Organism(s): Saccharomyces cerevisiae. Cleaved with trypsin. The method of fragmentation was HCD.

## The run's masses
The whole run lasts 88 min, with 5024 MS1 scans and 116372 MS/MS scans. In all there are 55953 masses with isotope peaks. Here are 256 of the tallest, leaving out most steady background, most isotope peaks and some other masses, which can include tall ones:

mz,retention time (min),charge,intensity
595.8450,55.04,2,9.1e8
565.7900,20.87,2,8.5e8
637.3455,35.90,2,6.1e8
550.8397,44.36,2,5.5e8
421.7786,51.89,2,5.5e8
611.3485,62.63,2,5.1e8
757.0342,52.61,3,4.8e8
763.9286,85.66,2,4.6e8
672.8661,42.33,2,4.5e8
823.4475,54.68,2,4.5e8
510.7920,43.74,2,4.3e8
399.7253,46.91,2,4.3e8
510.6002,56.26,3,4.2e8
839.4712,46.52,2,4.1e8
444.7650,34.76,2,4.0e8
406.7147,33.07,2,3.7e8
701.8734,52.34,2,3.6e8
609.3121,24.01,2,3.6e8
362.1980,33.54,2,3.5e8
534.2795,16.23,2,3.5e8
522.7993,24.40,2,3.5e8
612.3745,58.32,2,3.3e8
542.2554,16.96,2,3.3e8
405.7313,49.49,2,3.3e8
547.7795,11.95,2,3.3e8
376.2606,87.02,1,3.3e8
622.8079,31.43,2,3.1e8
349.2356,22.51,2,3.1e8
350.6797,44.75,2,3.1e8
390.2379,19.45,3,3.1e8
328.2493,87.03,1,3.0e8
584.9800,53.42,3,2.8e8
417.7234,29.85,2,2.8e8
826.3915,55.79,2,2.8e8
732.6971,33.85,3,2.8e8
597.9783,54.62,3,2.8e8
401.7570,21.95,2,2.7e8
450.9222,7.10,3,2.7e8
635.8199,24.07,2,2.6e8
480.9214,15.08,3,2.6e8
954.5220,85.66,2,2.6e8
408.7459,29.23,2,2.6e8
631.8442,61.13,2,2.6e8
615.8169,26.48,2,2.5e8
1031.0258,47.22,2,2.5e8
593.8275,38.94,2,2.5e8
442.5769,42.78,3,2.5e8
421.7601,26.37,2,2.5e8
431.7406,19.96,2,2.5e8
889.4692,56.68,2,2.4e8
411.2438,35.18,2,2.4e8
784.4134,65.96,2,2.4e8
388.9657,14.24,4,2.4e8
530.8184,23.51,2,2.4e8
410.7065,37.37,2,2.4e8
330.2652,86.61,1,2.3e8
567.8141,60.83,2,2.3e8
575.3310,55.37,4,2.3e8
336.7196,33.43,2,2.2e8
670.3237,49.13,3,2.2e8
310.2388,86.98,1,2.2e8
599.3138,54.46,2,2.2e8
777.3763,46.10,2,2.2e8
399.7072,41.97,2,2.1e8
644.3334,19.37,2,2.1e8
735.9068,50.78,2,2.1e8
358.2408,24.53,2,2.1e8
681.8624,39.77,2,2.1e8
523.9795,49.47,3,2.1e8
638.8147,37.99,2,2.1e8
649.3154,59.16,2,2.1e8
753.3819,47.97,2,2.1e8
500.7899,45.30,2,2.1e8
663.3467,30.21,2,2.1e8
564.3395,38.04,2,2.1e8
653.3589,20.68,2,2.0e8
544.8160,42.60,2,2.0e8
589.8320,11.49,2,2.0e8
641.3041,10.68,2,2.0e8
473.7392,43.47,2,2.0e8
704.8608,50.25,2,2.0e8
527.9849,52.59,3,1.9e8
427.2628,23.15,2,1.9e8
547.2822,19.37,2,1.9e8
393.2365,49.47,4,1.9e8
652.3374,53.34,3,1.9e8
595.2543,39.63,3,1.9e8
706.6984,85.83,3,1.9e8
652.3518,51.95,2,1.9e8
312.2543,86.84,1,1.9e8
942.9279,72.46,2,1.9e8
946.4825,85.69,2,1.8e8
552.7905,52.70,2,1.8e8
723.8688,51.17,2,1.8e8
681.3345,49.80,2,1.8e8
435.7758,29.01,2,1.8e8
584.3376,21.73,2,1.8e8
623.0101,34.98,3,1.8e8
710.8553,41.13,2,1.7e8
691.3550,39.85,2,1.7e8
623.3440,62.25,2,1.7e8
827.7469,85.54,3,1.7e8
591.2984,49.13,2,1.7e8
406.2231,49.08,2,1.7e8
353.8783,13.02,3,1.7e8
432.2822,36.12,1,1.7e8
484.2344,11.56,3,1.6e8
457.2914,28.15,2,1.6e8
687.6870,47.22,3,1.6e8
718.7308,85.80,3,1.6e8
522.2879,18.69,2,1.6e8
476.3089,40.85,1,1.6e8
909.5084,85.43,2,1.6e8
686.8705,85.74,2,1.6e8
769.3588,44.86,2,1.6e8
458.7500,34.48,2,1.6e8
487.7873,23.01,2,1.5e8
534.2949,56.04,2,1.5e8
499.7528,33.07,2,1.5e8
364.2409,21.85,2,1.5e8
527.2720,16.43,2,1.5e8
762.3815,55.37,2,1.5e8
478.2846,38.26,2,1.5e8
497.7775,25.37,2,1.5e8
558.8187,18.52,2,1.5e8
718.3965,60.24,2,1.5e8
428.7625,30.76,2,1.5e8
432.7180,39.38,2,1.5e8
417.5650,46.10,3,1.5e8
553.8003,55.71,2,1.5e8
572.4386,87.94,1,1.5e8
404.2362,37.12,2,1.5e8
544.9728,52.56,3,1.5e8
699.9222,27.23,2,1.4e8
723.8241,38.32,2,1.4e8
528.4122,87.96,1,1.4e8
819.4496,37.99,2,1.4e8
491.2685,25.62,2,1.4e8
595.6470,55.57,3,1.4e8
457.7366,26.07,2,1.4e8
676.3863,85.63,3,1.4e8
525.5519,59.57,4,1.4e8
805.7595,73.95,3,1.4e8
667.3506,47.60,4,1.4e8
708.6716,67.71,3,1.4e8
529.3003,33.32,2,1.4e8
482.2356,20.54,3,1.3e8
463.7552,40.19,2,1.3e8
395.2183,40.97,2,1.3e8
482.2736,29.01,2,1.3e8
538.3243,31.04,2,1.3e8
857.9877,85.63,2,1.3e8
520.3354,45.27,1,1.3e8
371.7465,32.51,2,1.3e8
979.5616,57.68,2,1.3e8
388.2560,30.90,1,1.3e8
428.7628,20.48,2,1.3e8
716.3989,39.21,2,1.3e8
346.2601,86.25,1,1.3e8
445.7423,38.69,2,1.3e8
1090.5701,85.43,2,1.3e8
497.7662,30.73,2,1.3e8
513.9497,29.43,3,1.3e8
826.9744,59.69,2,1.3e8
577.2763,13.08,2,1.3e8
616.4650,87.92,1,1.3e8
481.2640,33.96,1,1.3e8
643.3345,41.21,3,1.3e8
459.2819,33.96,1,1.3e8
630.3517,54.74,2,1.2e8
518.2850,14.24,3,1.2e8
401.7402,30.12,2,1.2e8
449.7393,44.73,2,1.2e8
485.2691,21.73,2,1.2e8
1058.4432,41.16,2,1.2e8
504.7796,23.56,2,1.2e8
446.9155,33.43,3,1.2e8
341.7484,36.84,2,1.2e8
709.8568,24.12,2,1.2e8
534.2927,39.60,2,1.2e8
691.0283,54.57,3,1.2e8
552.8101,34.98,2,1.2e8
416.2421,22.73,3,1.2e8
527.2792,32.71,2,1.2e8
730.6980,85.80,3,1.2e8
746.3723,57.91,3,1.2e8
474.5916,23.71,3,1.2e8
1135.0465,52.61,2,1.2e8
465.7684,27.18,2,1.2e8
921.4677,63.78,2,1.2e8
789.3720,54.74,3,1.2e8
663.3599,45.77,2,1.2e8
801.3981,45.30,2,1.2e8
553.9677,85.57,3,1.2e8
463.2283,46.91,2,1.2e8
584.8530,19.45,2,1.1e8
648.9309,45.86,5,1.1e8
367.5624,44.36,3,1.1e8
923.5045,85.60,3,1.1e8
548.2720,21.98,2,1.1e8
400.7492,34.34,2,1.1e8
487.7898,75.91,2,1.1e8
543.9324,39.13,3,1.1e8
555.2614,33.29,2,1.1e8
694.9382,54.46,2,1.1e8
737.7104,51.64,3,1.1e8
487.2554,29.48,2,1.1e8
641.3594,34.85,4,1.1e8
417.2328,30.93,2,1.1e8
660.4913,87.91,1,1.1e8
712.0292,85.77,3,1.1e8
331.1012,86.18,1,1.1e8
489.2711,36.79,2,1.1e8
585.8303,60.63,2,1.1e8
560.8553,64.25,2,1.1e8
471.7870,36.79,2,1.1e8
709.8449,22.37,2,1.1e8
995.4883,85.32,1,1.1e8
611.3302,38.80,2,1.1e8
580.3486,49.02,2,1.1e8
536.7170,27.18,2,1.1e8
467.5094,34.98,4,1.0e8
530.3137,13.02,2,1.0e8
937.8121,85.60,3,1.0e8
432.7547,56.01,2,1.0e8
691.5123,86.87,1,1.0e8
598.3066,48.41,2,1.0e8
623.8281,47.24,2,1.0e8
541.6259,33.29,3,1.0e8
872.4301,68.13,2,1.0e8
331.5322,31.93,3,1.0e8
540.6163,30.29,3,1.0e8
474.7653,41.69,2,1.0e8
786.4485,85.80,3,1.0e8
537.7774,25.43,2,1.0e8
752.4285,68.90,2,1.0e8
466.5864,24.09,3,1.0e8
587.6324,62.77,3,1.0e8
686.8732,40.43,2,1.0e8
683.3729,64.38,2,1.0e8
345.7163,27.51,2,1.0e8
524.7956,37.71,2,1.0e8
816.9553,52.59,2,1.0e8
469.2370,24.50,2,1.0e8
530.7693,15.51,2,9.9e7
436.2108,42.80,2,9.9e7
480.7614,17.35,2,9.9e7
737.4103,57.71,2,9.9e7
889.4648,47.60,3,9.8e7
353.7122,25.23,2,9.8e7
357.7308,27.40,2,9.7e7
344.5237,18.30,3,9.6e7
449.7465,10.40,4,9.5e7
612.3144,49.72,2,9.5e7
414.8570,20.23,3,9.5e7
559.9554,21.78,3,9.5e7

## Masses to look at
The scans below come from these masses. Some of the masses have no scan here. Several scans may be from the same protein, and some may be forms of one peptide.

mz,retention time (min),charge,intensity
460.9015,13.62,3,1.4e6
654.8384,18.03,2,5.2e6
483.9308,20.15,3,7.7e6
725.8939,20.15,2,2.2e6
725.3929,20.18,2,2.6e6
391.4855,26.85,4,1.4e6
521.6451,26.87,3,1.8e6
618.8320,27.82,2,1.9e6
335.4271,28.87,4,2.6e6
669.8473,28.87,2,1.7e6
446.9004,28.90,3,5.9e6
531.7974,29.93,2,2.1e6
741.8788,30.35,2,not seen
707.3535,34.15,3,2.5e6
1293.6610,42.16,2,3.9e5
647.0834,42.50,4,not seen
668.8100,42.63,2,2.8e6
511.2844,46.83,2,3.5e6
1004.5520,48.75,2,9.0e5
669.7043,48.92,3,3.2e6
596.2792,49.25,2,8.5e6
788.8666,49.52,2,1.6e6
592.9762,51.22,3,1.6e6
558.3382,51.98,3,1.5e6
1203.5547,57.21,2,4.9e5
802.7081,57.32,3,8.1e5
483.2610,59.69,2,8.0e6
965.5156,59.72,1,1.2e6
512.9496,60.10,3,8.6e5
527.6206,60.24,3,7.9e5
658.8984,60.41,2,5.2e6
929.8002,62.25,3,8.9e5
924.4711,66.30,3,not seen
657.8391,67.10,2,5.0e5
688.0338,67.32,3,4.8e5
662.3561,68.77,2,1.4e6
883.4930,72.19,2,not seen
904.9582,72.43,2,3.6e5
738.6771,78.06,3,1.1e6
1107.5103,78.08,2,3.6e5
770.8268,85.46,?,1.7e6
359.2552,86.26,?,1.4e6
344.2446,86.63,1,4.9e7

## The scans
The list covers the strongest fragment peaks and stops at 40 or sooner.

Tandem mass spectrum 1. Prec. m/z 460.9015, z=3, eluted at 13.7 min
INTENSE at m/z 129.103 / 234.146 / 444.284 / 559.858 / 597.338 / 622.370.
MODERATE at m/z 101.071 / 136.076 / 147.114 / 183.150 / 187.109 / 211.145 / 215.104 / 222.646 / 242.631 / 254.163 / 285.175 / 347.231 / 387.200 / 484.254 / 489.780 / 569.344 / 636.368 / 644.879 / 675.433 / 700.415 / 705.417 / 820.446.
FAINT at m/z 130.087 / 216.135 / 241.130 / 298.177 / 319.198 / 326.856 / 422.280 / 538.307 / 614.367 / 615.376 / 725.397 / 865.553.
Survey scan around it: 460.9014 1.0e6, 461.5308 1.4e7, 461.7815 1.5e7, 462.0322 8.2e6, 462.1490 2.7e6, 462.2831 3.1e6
Putative peptide: VSGYPMKENEVK - 0.60
Marked peaks: 129.103 = y1-18, 147.114 = y1, 136.076 = immonium Y, 187.109 = b2, 216.135 = a3, 130.087 = y1-17
Likely also present: TREPLQPRPPVKPLSK, charge 4, m/z 461.53; its peaks: 234.146 = y2, 347.231 = y3, 387.200 = b3, 444.284 = y4, 484.254 = b4, 597.338 = b5, 725.397 = b6, 865.553 = y8

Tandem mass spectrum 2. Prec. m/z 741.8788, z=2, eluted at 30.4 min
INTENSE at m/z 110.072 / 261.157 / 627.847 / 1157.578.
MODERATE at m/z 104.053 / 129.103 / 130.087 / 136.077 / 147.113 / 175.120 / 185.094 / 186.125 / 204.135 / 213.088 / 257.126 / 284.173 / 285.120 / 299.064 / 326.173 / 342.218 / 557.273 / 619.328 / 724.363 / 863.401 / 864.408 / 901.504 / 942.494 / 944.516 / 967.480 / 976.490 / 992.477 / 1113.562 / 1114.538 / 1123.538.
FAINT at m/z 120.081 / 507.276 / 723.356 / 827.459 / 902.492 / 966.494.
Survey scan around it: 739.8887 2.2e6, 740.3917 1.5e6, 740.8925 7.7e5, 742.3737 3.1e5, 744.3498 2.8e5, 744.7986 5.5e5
Putative peptide: GAAGIHLEDQMVGGK - 0.99
Marked peaks: 110.072 = immonium H, 261.157 = y3, 557.273 = y10^2, 129.103 = y1-18, 147.113 = y1, 864.408 = b9, 992.477 = b10, 976.490 = y9, 1113.562 = y10, 863.401 = y8, 257.126 = b4, 1123.538 = b11, 619.328 = y6, 186.125 = y2-18, 204.135 = y2, 130.087 = y1-17, 342.218 = y4-18, 104.053 = immonium M, 507.276 = b6

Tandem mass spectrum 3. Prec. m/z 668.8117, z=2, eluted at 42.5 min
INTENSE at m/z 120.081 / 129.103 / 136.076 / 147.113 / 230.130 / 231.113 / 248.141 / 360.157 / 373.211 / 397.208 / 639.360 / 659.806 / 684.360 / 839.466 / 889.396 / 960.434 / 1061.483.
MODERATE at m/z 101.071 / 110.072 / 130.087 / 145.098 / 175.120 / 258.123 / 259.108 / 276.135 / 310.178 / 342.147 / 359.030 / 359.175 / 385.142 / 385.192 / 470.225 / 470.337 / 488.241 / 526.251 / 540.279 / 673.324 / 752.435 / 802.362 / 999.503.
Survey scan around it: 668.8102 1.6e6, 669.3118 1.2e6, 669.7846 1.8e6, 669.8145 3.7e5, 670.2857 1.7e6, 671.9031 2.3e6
Putative peptide: QFTASEFESYK - 0.99
Marked peaks: 889.396 = y7, 1061.483 = y9, 397.208 = y3, 248.141 = a2, 960.434 = y8, 120.081 = immonium F, 136.076 = immonium Y, 659.806 = p-18^2, 129.103 = y1-18, 147.113 = y1, 360.157 = b3-17, 673.324 = y5, 310.178 = y2, 130.087 = y1-17, 802.362 = y6, 259.108 = b2-17, 101.071 = a1, 258.123 = b2-18, 526.251 = y4, 276.135 = b2, 359.175 = b3-18

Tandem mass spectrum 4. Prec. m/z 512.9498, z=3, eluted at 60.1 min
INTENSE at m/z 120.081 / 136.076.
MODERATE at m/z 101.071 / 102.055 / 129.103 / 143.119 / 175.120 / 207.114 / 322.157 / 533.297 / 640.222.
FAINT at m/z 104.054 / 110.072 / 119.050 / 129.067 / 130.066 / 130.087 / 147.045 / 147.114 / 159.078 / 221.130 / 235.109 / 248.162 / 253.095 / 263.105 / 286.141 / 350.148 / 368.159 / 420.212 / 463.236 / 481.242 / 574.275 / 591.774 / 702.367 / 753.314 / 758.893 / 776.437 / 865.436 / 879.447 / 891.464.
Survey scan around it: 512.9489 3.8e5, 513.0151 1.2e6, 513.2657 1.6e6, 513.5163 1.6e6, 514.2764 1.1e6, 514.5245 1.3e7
Putative peptide: ETHIPLAEILGDTK - 0.99
Marked peaks: 129.103 = y1-18, 533.297 = y5, 102.055 = a1, 248.162 = y2, 420.212 = y4, 481.242 = b4, 147.114 = y1, 368.159 = b3, 350.148 = b3-18, 130.087 = y1-17, 110.072 = immonium H, 463.236 = b4-18, 891.464 = b8
Likely also present: DHEEELIDAMYKDFHR, charge 4, m/z 512.74; its peaks: 175.120 = y1, 253.095 = b2, 574.275 = y4, 640.222 = b5, 753.314 = b6, 865.436 = y6

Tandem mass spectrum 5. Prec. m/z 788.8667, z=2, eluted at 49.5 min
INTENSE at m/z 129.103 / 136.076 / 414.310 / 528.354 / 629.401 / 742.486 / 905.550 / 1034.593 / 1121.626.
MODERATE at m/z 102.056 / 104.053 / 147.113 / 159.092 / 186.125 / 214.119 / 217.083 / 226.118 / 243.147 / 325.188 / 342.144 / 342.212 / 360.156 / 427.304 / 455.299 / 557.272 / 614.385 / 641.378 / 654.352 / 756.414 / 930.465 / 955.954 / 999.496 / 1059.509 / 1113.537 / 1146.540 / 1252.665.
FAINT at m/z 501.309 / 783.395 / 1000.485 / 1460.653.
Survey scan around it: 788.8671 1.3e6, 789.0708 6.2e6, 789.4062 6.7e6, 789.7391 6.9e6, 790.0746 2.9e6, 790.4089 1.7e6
Putative peptide: [-17.0265]-QFTASEFESYKEK - 0.99
Marked peaks: 129.103 = y1-18, 136.076 = immonium Y, 1146.540 = y9, 360.156 = b3, 930.465 = y7, 102.056 = immonium E, 342.144 = b3-18, 147.113 = y1, 1059.509 = y8, 654.352 = y5, 783.395 = y6

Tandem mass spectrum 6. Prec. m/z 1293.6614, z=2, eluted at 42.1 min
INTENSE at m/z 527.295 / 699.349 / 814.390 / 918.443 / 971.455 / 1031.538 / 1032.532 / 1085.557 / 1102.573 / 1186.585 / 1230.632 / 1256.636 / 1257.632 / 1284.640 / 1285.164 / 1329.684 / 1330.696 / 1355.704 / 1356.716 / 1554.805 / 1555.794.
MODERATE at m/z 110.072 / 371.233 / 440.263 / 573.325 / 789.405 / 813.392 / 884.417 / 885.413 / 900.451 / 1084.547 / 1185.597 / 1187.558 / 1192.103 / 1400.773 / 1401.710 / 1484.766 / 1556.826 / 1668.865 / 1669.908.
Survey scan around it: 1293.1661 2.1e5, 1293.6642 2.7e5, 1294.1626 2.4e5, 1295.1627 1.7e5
Putative peptide: KEITTSEEIAQVATISANGDSHVGK isolated at M+1 - 0.85
Marked peaks: 1257.632 = y13+i, 971.455 = y10, 527.295 = y5, 918.443 = b8, 1256.636 = y13, 1032.532 = b9+i, 1031.538 = b9, 1102.573 = b10, 1356.716 = y14+i, 699.349 = y7, 1230.632 = b11, 1554.805 = y16, 814.390 = y8+i, 1085.557 = b10-17, 1355.704 = y14, 1284.640 = p-17^2, 789.405 = b7, 573.325 = b5, 1185.597 = y12, 1084.547 = y11, 110.072 = immonium H, 1484.766 = b14-17, 813.392 = y8, 371.233 = b3, 440.263 = y4

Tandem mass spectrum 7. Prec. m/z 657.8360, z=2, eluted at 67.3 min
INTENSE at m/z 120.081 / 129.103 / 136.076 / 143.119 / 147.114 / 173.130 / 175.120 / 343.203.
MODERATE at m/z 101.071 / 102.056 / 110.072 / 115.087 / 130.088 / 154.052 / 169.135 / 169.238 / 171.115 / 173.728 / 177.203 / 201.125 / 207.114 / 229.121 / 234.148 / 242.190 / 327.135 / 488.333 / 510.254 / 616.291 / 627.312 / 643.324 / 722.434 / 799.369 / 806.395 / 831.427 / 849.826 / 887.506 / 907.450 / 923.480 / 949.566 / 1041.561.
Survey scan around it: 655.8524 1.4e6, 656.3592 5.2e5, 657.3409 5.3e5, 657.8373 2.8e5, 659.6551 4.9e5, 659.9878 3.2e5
Putative peptide: unassigned

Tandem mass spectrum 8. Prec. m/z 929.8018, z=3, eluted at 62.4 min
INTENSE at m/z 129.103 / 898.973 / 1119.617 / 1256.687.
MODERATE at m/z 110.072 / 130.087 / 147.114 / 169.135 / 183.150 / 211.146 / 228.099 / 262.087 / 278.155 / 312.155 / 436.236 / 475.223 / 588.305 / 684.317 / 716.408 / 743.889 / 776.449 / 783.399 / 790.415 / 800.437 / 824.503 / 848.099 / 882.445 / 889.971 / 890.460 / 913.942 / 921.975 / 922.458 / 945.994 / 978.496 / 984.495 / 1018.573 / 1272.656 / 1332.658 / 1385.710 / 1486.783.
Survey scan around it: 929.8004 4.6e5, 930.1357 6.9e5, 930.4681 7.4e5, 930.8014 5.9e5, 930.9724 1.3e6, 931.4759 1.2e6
Putative peptide: GSTPVDYLKPIIADADM[+15.9949]GHGGPTTVMK - 0.60
Marked peaks: 129.103 = y1-18, 790.415 = y8, 913.942 = y18^2, 278.155 = y2, 147.114 = y1, 312.155 = PVD internal, 922.458 = b18-17^2, 228.099 = b3-18, 848.099 = y24^3, 475.223 = PVDY internal, 588.305 = PVDYL internal, 130.087 = y1-17, 110.072 = immonium H, 984.495 = y10

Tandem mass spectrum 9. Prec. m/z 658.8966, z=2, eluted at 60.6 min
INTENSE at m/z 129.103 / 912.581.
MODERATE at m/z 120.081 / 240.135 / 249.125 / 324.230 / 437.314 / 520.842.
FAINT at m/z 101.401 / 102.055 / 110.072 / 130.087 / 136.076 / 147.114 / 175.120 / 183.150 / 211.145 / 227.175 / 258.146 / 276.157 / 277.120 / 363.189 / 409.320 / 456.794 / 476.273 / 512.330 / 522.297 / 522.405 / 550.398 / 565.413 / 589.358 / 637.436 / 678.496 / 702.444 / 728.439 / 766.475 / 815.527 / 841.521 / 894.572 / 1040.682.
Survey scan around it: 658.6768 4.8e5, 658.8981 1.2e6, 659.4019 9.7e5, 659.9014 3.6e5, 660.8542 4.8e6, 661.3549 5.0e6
Putative peptide: FEKPLLLLSEK - 0.99
Marked peaks: 129.103 = y1-18, 912.581 = y8, 120.081 = immonium F, 249.125 = a2, 437.314 = PLLL internal, 520.842 = y9^2, 324.230 = PLL internal, 363.189 = y3, 1040.682 = y9, 476.273 = y4, 589.358 = y5, 702.444 = y6, 147.114 = y1, 277.120 = b2, 815.527 = y7, 550.398 = PLLLL internal, 211.145 = PL internal, 894.572 = y8-18, 512.330 = y9-17^2, 258.146 = y2-18, 130.087 = y1-17, 456.794 = y8^2, 183.150 = PL-28 internal, 841.521 = b7, 637.436 = PLLLLS internal, 102.055 = immonium E, 276.157 = y2, 728.439 = b6, 227.175 = LL internal

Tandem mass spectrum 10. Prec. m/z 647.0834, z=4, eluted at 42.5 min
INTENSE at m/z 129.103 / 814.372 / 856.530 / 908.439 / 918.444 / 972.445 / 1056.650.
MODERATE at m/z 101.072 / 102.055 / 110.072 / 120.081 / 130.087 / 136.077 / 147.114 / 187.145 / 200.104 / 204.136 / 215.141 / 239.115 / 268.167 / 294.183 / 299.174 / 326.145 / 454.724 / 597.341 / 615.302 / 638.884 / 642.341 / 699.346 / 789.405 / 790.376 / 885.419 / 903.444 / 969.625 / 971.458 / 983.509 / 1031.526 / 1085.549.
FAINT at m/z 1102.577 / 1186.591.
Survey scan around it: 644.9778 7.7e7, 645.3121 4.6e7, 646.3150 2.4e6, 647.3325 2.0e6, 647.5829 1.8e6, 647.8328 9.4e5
Putative peptide: KEITTSEEIAQVATISANGDSHVGK - 0.90
Marked peaks: 129.103 = y1-18, 918.444 = b8, 102.055 = immonium E, 110.072 = immonium H, 147.114 = y1, 1031.526 = b9, 971.458 = y10, 789.405 = b7, 699.346 = y7, 204.136 = y2, 130.087 = y1-17, 1085.549 = b10-17, 101.072 = immonium Q, 299.174 = AQV internal, 1102.577 = b10

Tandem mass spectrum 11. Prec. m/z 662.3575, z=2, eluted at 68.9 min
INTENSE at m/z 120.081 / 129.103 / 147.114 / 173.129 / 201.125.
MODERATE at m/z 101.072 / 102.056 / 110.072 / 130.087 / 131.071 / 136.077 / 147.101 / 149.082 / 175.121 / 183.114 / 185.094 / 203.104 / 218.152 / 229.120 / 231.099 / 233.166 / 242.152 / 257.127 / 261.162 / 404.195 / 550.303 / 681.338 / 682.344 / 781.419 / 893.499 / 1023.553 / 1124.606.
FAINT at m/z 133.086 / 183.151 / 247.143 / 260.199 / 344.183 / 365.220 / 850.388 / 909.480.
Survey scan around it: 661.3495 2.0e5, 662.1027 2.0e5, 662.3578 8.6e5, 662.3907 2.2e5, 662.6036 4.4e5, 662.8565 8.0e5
Putative peptide: TVTELVMNAFAK - 0.99
Marked peaks: 173.129 = a2, 129.103 = y1-18, 120.081 = immonium F, 201.125 = b2, 147.114 = y1, 130.087 = y1-17, 404.195 = NAFA internal, 893.499 = y8, 681.338 = y6, 231.099 = TE internal, 203.104 = TE-28 internal, 550.303 = y5, 183.114 = b2-18, 102.056 = immonium E, 218.152 = y2, 365.220 = y3, 344.183 = TEL internal

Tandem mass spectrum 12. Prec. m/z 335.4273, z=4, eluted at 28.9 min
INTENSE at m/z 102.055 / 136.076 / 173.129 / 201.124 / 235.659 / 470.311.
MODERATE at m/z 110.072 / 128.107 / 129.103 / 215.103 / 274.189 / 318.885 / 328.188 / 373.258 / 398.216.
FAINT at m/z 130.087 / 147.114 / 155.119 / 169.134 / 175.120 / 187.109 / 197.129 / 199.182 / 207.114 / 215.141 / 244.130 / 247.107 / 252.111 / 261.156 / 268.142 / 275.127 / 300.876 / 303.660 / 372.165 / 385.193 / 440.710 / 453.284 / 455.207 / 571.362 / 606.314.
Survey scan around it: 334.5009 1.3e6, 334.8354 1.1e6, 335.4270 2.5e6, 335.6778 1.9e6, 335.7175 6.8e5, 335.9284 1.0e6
Putative peptide: VDLLEYAHHNK - 0.99
Marked peaks: 136.076 = immonium Y, 102.055 = immonium E, 110.072 = immonium H, 215.103 = b2, 129.103 = y1-18, 398.216 = y3, 328.188 = b3, 261.156 = y2, 268.142 = y4^2, 440.710 = y7-18^2, 147.114 = y1, 385.193 = y6^2, 130.087 = y1-17, 187.109 = a2, 303.660 = y5^2, 606.314 = y5, 372.165 = YAH internal, 244.130 = y2-17

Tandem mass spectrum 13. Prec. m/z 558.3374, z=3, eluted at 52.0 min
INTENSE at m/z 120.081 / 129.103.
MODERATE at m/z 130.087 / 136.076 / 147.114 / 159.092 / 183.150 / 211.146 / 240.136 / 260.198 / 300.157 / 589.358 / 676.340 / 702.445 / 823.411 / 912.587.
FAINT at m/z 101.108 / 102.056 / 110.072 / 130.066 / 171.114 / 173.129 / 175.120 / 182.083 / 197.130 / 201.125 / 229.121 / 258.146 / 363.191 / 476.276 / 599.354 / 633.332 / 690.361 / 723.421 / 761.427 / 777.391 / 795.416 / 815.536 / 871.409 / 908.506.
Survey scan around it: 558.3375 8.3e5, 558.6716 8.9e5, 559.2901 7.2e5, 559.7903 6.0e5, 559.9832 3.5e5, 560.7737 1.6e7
Against scan 9, the neutral mass is about 356.21 Da heavier. Shared peaks include scan 9's y1, y3, y4, y5, y6, y7 and y8. Shifted by that mass: that scan's b2 to 633.332 (b5 here).
Putative peptide: KVEFEKPLLLLSEK - 0.99
Marked peaks: 129.103 = y1-18, 120.081 = immonium F, 912.587 = y8, 147.114 = y1, 702.445 = y6, 589.358 = y5, 130.087 = y1-17, 211.146 = b2-17, 476.276 = y4, 363.191 = y3, 633.332 = b5, 102.056 = immonium E, 723.421 = y12^2, 815.536 = y7, 130.066 = y2-17^2, 258.146 = y2-18, 101.108 = a1, 761.427 = b6

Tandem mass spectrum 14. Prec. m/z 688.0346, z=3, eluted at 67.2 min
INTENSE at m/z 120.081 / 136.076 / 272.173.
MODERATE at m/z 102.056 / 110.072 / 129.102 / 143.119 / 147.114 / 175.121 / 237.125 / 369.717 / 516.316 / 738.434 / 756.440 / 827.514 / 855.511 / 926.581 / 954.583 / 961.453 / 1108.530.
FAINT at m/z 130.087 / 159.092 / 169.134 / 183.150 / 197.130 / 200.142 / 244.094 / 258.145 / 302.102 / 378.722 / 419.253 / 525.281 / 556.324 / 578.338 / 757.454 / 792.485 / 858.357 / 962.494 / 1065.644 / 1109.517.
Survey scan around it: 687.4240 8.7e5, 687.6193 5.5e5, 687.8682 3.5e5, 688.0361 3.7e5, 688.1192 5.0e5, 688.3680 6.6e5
Putative peptide: RGIATGISVVFSNEMLDPR - 0.90
Marked peaks: 272.173 = y2, 120.081 = immonium F, 855.511 = b9, 738.434 = b8-18, 756.440 = b8, 954.583 = b10, 175.121 = y1, 1108.530 = y9, 827.514 = a9, 926.581 = a10, 369.717 = b8-18^2, 961.453 = y8, 102.056 = immonium E, 556.324 = b6, 419.253 = b9-18^2, 258.145 = GIS internal, 244.094 = NE internal, 378.722 = b8^2

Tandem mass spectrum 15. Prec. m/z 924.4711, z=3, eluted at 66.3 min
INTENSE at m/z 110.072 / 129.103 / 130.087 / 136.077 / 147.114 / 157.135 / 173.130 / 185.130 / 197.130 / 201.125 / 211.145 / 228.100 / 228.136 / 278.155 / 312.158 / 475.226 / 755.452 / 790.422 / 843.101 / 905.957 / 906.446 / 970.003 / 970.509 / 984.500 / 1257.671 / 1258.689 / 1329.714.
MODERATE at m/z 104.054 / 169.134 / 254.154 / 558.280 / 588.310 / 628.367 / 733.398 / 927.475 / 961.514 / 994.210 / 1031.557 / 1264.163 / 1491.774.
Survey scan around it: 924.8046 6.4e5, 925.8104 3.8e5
Putative peptide: GSTPVDYLKPIIADADMGHGGPTTVMK - 0.90
Marked peaks: 129.103 = y1-18, 278.155 = y2, 147.114 = y1, 790.422 = y8, 110.072 = immonium H, 970.509 = y19^2+i, 312.158 = PVD internal, 136.077 = immonium Y, 905.957 = y18^2, 984.500 = y10, 475.226 = PVDY internal, 228.100 = b3-18, 130.087 = y1-17, 970.003 = y19^2, 961.514 = b9, 588.310 = PVDYL internal, 558.280 = y11^2, 927.475 = y9, 733.398 = y7, 104.054 = immonium M

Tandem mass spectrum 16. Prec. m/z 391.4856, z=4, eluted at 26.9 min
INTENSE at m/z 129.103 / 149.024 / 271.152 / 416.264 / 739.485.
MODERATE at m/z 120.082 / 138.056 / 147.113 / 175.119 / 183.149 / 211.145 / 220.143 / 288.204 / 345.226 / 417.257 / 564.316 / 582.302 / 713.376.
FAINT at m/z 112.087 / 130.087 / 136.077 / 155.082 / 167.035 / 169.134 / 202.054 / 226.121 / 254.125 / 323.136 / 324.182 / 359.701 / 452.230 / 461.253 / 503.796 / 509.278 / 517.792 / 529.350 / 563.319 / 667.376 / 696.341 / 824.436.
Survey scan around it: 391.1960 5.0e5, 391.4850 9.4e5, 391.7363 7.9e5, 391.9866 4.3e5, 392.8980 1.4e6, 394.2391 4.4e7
Putative peptide: RNPVDNKPLIAGLR - 0.99
Marked peaks: 271.152 = b2, 739.485 = y7, 416.264 = y4, 175.119 = y1, 345.226 = y3, 183.149 = PL-28 internal, 288.204 = y2, 211.145 = PL internal, 582.302 = b5, 517.792 = b9^2, 529.350 = y5, 696.341 = b6, 824.436 = b7, 112.087 = immonium R-17, 509.278 = b9-17^2, 461.253 = b8^2, 254.125 = b2-17

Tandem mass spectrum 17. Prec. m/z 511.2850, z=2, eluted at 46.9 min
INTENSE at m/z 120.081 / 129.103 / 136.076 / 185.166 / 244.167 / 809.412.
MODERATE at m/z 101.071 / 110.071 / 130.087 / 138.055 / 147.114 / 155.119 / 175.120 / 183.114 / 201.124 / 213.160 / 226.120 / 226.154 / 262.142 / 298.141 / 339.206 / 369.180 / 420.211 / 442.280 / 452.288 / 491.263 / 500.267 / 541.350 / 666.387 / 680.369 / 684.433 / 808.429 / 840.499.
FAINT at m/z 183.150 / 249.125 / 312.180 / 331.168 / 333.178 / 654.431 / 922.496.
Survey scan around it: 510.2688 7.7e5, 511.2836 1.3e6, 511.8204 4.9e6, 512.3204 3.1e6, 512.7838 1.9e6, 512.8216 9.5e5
Putative peptide: VIEFLSAN[+0.9840]K - 0.99
Marked peaks: 185.166 = a2, 129.103 = y1-18, 120.081 = immonium F, 809.412 = y7, 147.114 = y1, 420.211 = y4, 213.160 = b2, 262.142 = y2, 680.369 = y6, 130.087 = y1-17, 333.178 = y3, 922.496 = y8

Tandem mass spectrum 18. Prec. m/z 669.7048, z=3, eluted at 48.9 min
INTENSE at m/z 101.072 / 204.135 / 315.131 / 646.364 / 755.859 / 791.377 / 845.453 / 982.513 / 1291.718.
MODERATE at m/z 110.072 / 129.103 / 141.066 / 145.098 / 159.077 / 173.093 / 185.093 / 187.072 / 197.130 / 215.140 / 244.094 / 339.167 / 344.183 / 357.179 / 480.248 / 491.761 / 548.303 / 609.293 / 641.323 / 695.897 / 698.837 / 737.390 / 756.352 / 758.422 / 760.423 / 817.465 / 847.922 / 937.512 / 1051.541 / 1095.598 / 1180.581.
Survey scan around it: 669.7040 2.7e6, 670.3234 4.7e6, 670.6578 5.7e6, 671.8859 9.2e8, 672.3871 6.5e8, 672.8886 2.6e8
Putative peptide: ATTTLEVPVLHSGQEVGIR - 0.90
Marked peaks: 646.364 = y12^2, 101.072 = immonium Q, 1291.718 = y12, 845.453 = y8, 982.513 = y9, 197.130 = VP internal, 695.897 = y13^2, 357.179 = b4-18, 1095.598 = y10, 173.093 = b2, 110.072 = immonium H, 145.098 = a2, 758.422 = y7, 491.761 = y9^2, 548.303 = y10^2, 760.423 = y14^2, 344.183 = TLE internal, 215.140 = TL internal
Likely also present: ADQLANDTENSIKEFEGK, charge 3, m/z 670.32; its peaks: 187.072 = b2, 204.135 = y2, 315.131 = b3, 480.248 = y4, 609.293 = y5, 737.390 = y6, 937.512 = y8

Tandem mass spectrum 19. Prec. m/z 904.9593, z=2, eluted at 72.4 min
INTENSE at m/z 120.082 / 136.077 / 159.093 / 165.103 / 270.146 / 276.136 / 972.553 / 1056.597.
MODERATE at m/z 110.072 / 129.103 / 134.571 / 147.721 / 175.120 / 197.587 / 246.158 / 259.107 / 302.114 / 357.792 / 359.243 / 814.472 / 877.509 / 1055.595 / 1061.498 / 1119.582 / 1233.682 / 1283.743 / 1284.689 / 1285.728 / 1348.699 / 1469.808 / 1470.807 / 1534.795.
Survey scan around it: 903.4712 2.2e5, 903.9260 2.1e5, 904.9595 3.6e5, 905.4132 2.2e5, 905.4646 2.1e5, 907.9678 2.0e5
Putative peptide: FQWDIM[+15.9949]GTENLVIAR - 0.99
Marked peaks: 120.082 = immonium F, 276.136 = b2, 972.553 = y9, 159.093 = immonium W, 1055.595 = y10-64, 246.158 = y2, 175.120 = y1, 1119.582 = y10, 302.114 = WD internal, 359.243 = y3, 259.107 = b2-17

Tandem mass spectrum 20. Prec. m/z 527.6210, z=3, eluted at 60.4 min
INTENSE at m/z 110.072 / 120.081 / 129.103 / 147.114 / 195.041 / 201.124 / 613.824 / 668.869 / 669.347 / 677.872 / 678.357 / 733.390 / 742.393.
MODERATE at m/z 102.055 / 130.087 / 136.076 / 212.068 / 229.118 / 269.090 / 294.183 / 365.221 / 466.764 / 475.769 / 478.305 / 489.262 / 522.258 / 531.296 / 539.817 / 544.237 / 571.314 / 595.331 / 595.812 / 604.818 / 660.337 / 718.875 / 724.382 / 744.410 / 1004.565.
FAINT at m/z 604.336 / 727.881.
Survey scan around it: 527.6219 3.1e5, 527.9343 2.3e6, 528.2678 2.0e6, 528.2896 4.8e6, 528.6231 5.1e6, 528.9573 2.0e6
Putative peptide: no reliable match

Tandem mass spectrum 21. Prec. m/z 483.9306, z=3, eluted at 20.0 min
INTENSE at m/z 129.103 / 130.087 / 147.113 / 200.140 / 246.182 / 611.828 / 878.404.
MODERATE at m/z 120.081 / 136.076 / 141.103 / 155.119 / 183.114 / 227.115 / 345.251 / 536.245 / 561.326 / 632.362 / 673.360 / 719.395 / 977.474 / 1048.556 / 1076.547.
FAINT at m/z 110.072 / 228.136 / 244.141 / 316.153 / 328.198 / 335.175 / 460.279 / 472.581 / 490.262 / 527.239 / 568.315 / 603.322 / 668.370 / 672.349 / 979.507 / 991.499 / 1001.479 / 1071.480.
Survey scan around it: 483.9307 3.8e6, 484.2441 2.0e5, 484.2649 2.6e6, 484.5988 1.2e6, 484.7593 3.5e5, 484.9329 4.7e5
Putative peptide: NISRPYSATDVVK - 0.99
Marked peaks: 200.140 = a2, 611.828 = y11^2, 147.113 = y1, 130.087 = y1-17, 129.103 = y1-18, 246.182 = y2, 561.326 = y5, 719.395 = y7, 136.076 = immonium Y, 632.362 = y6, 345.251 = y3, 979.507 = y9, 460.279 = y4, 228.136 = b2, 668.370 = y12^2, 244.141 = SR internal, 316.153 = TDV internal, 490.262 = y9^2

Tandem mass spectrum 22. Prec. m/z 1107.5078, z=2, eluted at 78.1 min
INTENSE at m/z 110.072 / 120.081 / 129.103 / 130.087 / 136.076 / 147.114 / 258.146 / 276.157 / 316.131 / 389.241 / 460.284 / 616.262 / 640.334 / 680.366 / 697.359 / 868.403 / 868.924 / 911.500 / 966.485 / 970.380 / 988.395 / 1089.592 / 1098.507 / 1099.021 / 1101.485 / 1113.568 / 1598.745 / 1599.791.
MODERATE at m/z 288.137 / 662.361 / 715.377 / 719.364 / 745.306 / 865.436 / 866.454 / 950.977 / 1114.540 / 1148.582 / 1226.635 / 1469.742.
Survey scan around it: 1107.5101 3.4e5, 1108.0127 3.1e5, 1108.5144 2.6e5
Putative peptide: EWYHENELFTFEEALEK - 0.99
Marked peaks: 110.072 = immonium H, 1099.021 = p-17^2, 276.157 = y2, 1598.745 = y13, 147.114 = y1, 136.076 = immonium Y, 1098.507 = p-18^2, 120.081 = immonium F, 1113.568 = y9, 988.395 = b7, 460.284 = y4, 616.262 = b4, 868.403 = y14^2, 258.146 = y2-18, 1101.485 = b8, 389.241 = y3, 966.485 = y8, 970.380 = b7-18, 129.103 = y1-18, 316.131 = b2, 130.087 = y1-17, 745.306 = b5, 1469.742 = y12, 288.137 = a2, 865.436 = y7, 1226.635 = y10

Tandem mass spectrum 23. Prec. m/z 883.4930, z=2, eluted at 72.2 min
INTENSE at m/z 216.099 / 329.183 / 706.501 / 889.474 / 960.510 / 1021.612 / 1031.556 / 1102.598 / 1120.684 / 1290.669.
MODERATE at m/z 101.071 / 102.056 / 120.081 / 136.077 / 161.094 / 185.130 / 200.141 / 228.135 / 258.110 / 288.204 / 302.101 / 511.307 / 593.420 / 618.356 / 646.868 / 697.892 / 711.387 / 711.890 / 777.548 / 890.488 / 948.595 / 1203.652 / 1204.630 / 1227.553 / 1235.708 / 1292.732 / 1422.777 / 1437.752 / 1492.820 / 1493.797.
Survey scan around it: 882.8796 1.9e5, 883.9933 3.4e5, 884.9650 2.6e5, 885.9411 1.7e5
Putative peptide: RPLLIIAEDVDGEALAA - 0.99
Marked peaks: 1021.612 = b9, 706.501 = b6, 1120.684 = b10, 618.356 = b11^2, 1292.732 = b12, 1235.708 = b11, 1492.820 = b14, 511.307 = b9^2, 302.101 = DGE internal, 711.890 = b13^2+i, 711.387 = b13^2, 258.110 = GEA internal, 646.868 = b12^2, 593.420 = b5, 777.548 = b7, 102.056 = immonium E, 161.094 = y2

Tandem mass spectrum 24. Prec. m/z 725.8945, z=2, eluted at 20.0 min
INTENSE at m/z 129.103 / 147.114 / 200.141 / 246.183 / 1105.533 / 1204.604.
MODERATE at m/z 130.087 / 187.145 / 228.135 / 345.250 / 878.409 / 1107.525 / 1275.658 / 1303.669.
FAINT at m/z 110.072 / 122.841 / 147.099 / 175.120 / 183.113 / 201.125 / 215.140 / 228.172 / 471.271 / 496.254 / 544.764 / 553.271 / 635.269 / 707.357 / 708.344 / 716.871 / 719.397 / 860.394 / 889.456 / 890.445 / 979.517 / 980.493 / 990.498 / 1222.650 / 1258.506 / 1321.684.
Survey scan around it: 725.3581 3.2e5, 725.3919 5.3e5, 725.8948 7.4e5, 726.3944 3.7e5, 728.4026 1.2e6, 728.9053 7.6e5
Putative peptide: NISRPYSATDVVK isolated at M+1 - 0.99
Marked peaks: 1105.533 = b10, 147.114 = y1, 1204.604 = b11, 129.103 = y1-18, 246.183 = y2, 200.141 = a2, 130.087 = y1-17, 1303.669 = b12, 228.135 = b2, 345.250 = y3, 553.271 = b10^2, 889.456 = b8, 471.271 = b4, 979.517 = y9, 1222.650 = y11, 228.172 = y2-18, 635.269 = PYSATD internal, 990.498 = b9, 183.113 = IS-18 internal, 719.397 = y7, 201.125 = IS internal

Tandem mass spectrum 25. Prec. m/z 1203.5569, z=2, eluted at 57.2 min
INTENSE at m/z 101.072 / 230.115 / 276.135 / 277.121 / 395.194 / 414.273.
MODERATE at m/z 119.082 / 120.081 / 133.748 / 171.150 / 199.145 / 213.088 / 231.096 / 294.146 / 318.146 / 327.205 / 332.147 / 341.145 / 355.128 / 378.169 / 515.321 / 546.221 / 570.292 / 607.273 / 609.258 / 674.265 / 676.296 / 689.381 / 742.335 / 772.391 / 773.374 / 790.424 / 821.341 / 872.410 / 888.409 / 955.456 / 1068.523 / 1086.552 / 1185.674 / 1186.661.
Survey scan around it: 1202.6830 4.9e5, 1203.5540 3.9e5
Putative peptide: VVQN[+0.9840]GASSQTLSTSGESFTETQF - 0.85
Marked peaks: 276.135 = y2-18, 395.194 = y3, 277.121 = y2-17, 101.072 = immonium Q, 294.146 = y2, 1068.523 = b11-18, 1086.552 = b11, 120.081 = immonium F, 171.150 = a2, 378.169 = y3-17, 199.145 = b2, 607.273 = y5-18, 872.410 = b9, 570.292 = b6, 332.147 = TET internal, 955.456 = b10-18, 327.205 = b3

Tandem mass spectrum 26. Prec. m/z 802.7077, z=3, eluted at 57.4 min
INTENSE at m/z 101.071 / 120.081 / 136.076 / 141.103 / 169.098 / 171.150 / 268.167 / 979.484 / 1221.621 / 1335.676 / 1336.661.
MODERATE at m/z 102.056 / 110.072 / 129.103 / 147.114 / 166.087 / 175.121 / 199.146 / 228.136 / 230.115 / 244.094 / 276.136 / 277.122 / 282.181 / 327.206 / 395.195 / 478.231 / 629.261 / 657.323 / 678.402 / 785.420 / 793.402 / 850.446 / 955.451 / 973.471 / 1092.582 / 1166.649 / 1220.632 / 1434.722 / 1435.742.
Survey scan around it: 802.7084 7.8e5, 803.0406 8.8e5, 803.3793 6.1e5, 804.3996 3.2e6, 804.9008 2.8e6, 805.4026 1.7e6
The same neutral mass as scan 25, at another charge and at about the same time. Shared peaks include that scan's b2, b3 and y3.
Putative peptide: VVQN[+0.9840]GASSQTLSTSGESFTETQF - 0.85
Marked peaks: 120.081 = immonium F, 101.071 = immonium Q, 171.150 = a2, 276.136 = y2-18, 199.146 = b2, 955.451 = b10-18, 102.056 = immonium E, 244.094 = N[+0.9840]GA internal, 166.087 = y1, 973.471 = b10, 395.195 = y3, 327.206 = b3, 657.323 = b7, 277.122 = y2-17

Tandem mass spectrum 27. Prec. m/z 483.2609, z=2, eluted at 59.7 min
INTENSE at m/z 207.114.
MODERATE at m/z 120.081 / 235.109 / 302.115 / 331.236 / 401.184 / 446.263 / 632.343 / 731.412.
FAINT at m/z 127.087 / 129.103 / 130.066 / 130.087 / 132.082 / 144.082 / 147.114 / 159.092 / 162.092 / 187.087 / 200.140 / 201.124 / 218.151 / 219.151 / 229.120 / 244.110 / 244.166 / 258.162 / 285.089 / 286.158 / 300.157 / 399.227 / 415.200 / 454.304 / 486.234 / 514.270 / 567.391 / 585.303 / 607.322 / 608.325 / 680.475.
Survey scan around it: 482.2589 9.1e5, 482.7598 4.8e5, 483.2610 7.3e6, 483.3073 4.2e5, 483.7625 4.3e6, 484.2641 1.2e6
Putative peptide: SFVWDLAK - 0.99
Marked peaks: 207.114 = a2, 632.343 = y5, 731.412 = y6, 235.109 = b2, 120.081 = immonium F, 401.184 = VWD internal, 446.263 = y4, 331.236 = y3, 302.115 = WD internal, 218.151 = y2, 415.200 = WDL internal, 147.114 = y1, 159.092 = immonium W, 129.103 = y1-18, 286.158 = VW internal, 130.087 = y1-17, 300.157 = DLA internal, 514.270 = VWDL internal, 486.234 = WDLA internal, 229.120 = DL internal, 201.124 = y2-17, 258.162 = VW-28 internal, 200.140 = y2-18
Likely also present: GDLLLPLPK, charge 2, m/z 483.31; its peaks: 244.166 = y2, 399.227 = b4, 454.304 = y4, 567.391 = y5, 680.475 = y6

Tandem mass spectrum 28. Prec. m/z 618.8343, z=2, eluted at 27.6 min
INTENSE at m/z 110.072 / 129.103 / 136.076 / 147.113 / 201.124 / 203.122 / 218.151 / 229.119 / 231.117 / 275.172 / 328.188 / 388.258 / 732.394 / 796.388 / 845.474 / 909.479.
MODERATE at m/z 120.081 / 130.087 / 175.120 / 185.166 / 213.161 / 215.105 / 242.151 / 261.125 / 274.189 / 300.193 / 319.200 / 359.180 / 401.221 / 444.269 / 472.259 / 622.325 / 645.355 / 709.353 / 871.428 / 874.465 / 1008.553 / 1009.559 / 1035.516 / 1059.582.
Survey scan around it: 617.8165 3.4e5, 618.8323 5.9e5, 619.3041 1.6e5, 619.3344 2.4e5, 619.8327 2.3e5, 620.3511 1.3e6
Putative peptide: IDVISSM[+15.9949]GVATK - 0.98
Marked peaks: 229.119 = b2, 796.388 = y8, 129.103 = y1-18, 732.394 = y8-64, 328.188 = b3, 147.113 = y1, 909.479 = y9, 201.124 = a2, 845.474 = y9-64, 130.087 = y1-17, 319.200 = y3, 1009.559 = y10+i, 1008.553 = y10, 622.325 = y6, 709.353 = y7, 645.355 = y7-64, 300.193 = a3

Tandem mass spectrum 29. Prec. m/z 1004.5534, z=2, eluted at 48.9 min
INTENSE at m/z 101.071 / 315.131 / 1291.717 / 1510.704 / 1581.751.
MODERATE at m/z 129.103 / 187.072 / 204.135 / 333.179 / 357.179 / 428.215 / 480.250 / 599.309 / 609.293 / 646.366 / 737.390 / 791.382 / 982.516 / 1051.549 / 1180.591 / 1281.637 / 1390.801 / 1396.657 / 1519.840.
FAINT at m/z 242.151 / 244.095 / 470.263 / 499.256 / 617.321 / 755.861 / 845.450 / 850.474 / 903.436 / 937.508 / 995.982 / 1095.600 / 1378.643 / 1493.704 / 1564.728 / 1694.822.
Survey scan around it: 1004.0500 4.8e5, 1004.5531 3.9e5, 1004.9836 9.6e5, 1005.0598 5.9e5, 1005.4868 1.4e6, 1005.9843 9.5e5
Putative peptide: ATTTLEVPVLHSGQEVGIR isolated at M+1 - 0.90
Marked peaks: 1291.717 = y12, 315.131 = GQE internal, 101.071 = immonium Q, 357.179 = b4-18, 982.516 = y9, 646.366 = y12^2, 1390.801 = y13, 1519.840 = y14, 599.309 = b6-18, 470.263 = b5-18, 845.450 = y8, 1095.600 = y10, 617.321 = b6

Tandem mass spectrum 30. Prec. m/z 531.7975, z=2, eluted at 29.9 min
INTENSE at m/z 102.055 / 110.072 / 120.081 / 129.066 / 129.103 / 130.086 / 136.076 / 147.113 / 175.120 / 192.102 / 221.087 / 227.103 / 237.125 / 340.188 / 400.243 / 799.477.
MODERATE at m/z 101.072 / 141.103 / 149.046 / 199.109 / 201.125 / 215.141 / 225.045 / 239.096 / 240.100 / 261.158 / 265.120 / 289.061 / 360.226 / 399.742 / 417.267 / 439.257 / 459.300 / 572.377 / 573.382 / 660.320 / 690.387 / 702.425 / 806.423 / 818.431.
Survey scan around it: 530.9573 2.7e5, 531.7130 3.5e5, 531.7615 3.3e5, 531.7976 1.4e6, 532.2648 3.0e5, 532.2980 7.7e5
Putative peptide: YTPELVVNK - 0.99
Marked peaks: 136.076 = immonium Y, 237.125 = a2, 147.113 = y1, 129.103 = y1-18, 102.055 = immonium E, 130.086 = y1-17, 340.188 = PEL internal, 261.158 = y2, 439.257 = PELV internal, 399.742 = y7^2, 265.120 = b2, 360.226 = y3, 572.377 = y5, 459.300 = y4

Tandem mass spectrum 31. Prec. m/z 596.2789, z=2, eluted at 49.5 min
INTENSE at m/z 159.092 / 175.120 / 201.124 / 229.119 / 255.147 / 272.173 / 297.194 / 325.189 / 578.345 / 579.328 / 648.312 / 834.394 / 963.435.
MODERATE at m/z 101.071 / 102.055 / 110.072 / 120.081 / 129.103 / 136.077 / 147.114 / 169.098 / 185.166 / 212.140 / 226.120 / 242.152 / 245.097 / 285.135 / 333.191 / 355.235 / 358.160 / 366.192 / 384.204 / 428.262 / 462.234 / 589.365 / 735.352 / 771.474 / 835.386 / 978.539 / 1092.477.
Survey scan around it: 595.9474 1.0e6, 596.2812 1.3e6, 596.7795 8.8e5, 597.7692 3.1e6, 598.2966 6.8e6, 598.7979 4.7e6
Putative peptide: VEEWWESAR - 0.99
Marked peaks: 201.124 = a2, 648.312 = y5, 229.119 = b2, 963.435 = y7, 834.394 = y6, 175.120 = y1, 159.092 = immonium W, 462.234 = y4, 1092.477 = y8, 333.191 = y3, 102.055 = immonium E, 358.160 = b3

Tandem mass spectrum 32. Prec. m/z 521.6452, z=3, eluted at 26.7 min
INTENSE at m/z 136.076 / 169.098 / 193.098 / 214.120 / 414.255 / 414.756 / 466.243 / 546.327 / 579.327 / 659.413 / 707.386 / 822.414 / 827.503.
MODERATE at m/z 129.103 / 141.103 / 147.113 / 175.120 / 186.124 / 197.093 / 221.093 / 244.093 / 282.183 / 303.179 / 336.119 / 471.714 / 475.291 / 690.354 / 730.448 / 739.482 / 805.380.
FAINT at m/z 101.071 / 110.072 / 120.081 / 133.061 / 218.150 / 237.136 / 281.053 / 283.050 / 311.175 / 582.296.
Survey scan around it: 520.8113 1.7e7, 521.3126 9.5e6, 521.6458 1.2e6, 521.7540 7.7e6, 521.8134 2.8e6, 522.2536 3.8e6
The same neutral mass as scan 16, in a different charge state and at about the same time. The peaks in common include that scan's b5, y1 and y7.
Putative peptide: RNPVDNKPLIAGLR - 0.60
Marked peaks: 175.120 = y1, 739.482 = y7, 582.296 = b5
Likely also present: VNPAIAGSLAK, charge 2, m/z 520.81; its peaks: 147.113 = y1, 214.120 = b2, 218.150 = y2, 475.291 = y5, 546.327 = y6, 659.413 = y7, 730.448 = y8, 827.503 = y9

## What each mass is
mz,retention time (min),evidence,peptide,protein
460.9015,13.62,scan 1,VSGYPMKENEVK (uncertain),"TCD1, if the peptide is right"
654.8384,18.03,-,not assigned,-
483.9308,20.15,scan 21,NISRPYSATDVVK,ICL2
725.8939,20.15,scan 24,NISRPYSATDVVK isolated at M+1,ICL2
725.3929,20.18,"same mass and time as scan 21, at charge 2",NISRPYSATDVVK,ICL2
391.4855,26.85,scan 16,RNPVDNKPLIAGLR,COQ10
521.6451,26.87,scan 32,RNPVDNKPLIAGLR (uncertain),"COQ10, if the peptide is right"
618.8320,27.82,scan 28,IDVISSM[+15.9949]GVATK,TCD1
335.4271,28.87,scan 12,VDLLEYAHHNK,TCD1
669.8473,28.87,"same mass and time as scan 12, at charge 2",VDLLEYAHHNK,TCD1
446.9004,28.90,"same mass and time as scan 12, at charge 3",VDLLEYAHHNK,TCD1
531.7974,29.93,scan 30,YTPELVVNK,UBX2
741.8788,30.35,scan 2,GAAGIHLEDQMVGGK,ICL2
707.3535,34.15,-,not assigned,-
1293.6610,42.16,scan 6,KEITTSEEIAQVATISANGDSHVGK isolated at M+1,HSP60
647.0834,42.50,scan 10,KEITTSEEIAQVATISANGDSHVGK,HSP60
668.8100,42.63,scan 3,QFTASEFESYK,ICL2
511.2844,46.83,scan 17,VIEFLSAN[+0.9840]K,HSP60
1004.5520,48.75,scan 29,ATTTLEVPVLHSGQEVGIR isolated at M+1,MMT2
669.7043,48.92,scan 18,ATTTLEVPVLHSGQEVGIR,MMT2
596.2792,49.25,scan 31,VEEWWESAR,ICL2
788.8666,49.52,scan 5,[-17.0265]-QFTASEFESYKEK,ICL2
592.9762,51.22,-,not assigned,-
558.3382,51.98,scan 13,KVEFEKPLLLLSEK,HSP60
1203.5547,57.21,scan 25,VVQN[+0.9840]GASSQTLSTSGESFTETQF,ICL2
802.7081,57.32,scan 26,VVQN[+0.9840]GASSQTLSTSGESFTETQF,ICL2
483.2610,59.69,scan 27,SFVWDLAK,ICL2
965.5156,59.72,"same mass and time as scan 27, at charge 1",SFVWDLAK,ICL2
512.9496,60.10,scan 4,ETHIPLAEILGDTK,UBX2
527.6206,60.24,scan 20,not assigned,-
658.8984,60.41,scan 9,FEKPLLLLSEK,HSP60
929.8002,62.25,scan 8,GSTPVDYLKPIIADADM[+15.9949]GHGGPTTVMK (uncertain),"ICL2, if the peptide is right"
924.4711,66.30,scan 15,GSTPVDYLKPIIADADMGHGGPTTVMK,ICL2
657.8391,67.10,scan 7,not assigned,-
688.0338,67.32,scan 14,RGIATGISVVFSNEMLDPR,TCD1
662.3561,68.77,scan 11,TVTELVMNAFAK,COQ10
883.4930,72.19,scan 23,RPLLIIAEDVDGEALAA,HSP60
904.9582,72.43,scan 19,FQWDIM[+15.9949]GTENLVIAR,ICL2
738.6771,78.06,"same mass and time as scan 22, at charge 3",EWYHENELFTFEEALEK,ICL2
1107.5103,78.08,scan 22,EWYHENELFTFEEALEK,ICL2
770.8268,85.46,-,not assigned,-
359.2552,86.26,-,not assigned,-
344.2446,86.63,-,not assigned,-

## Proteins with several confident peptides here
- Scans 2, 3, 5, 15, 19, 21, 22, 24, 25, 26, 27 and 31: 10 peptides of Mitochondrial 2-methylisocitrate lyase ICL2 (ICL2, Q12031). These scans cover residues 50-58, 61-73, 187-213, 222-236, 261-275, 330-359, 478-485 and 553-575 of its 575 residues. Scan 8 may belong here too.
- Scans 4 and 30: 2 peptides of UBX domain-containing protein 2 (UBX2, Q04228). These scans cover residues 190-203 and 351-359 of its 584 residues.
- Scans 6, 9, 10, 13, 17 and 23: 5 peptides of Heat shock protein 60, mitochondrial (HSP60, P19882). These scans cover residues 148-181, 233-246 and 266-282 of its 572 residues.
- Scans 11 and 16: 2 peptides of Coenzyme Q-binding protein COQ10, mitochondrial (COQ10, Q08058). These scans cover residues 84-97 and 176-187 of its 207 residues. Scan 32 may belong here too.
- Scans 12, 14 and 28: 3 peptides of tRNA threonylcarbamoyladenosine dehydratase 1 (TCD1, P38756). These scans cover residues 183-205 and 235-253 of its 429 residues. Scan 1 may belong here too.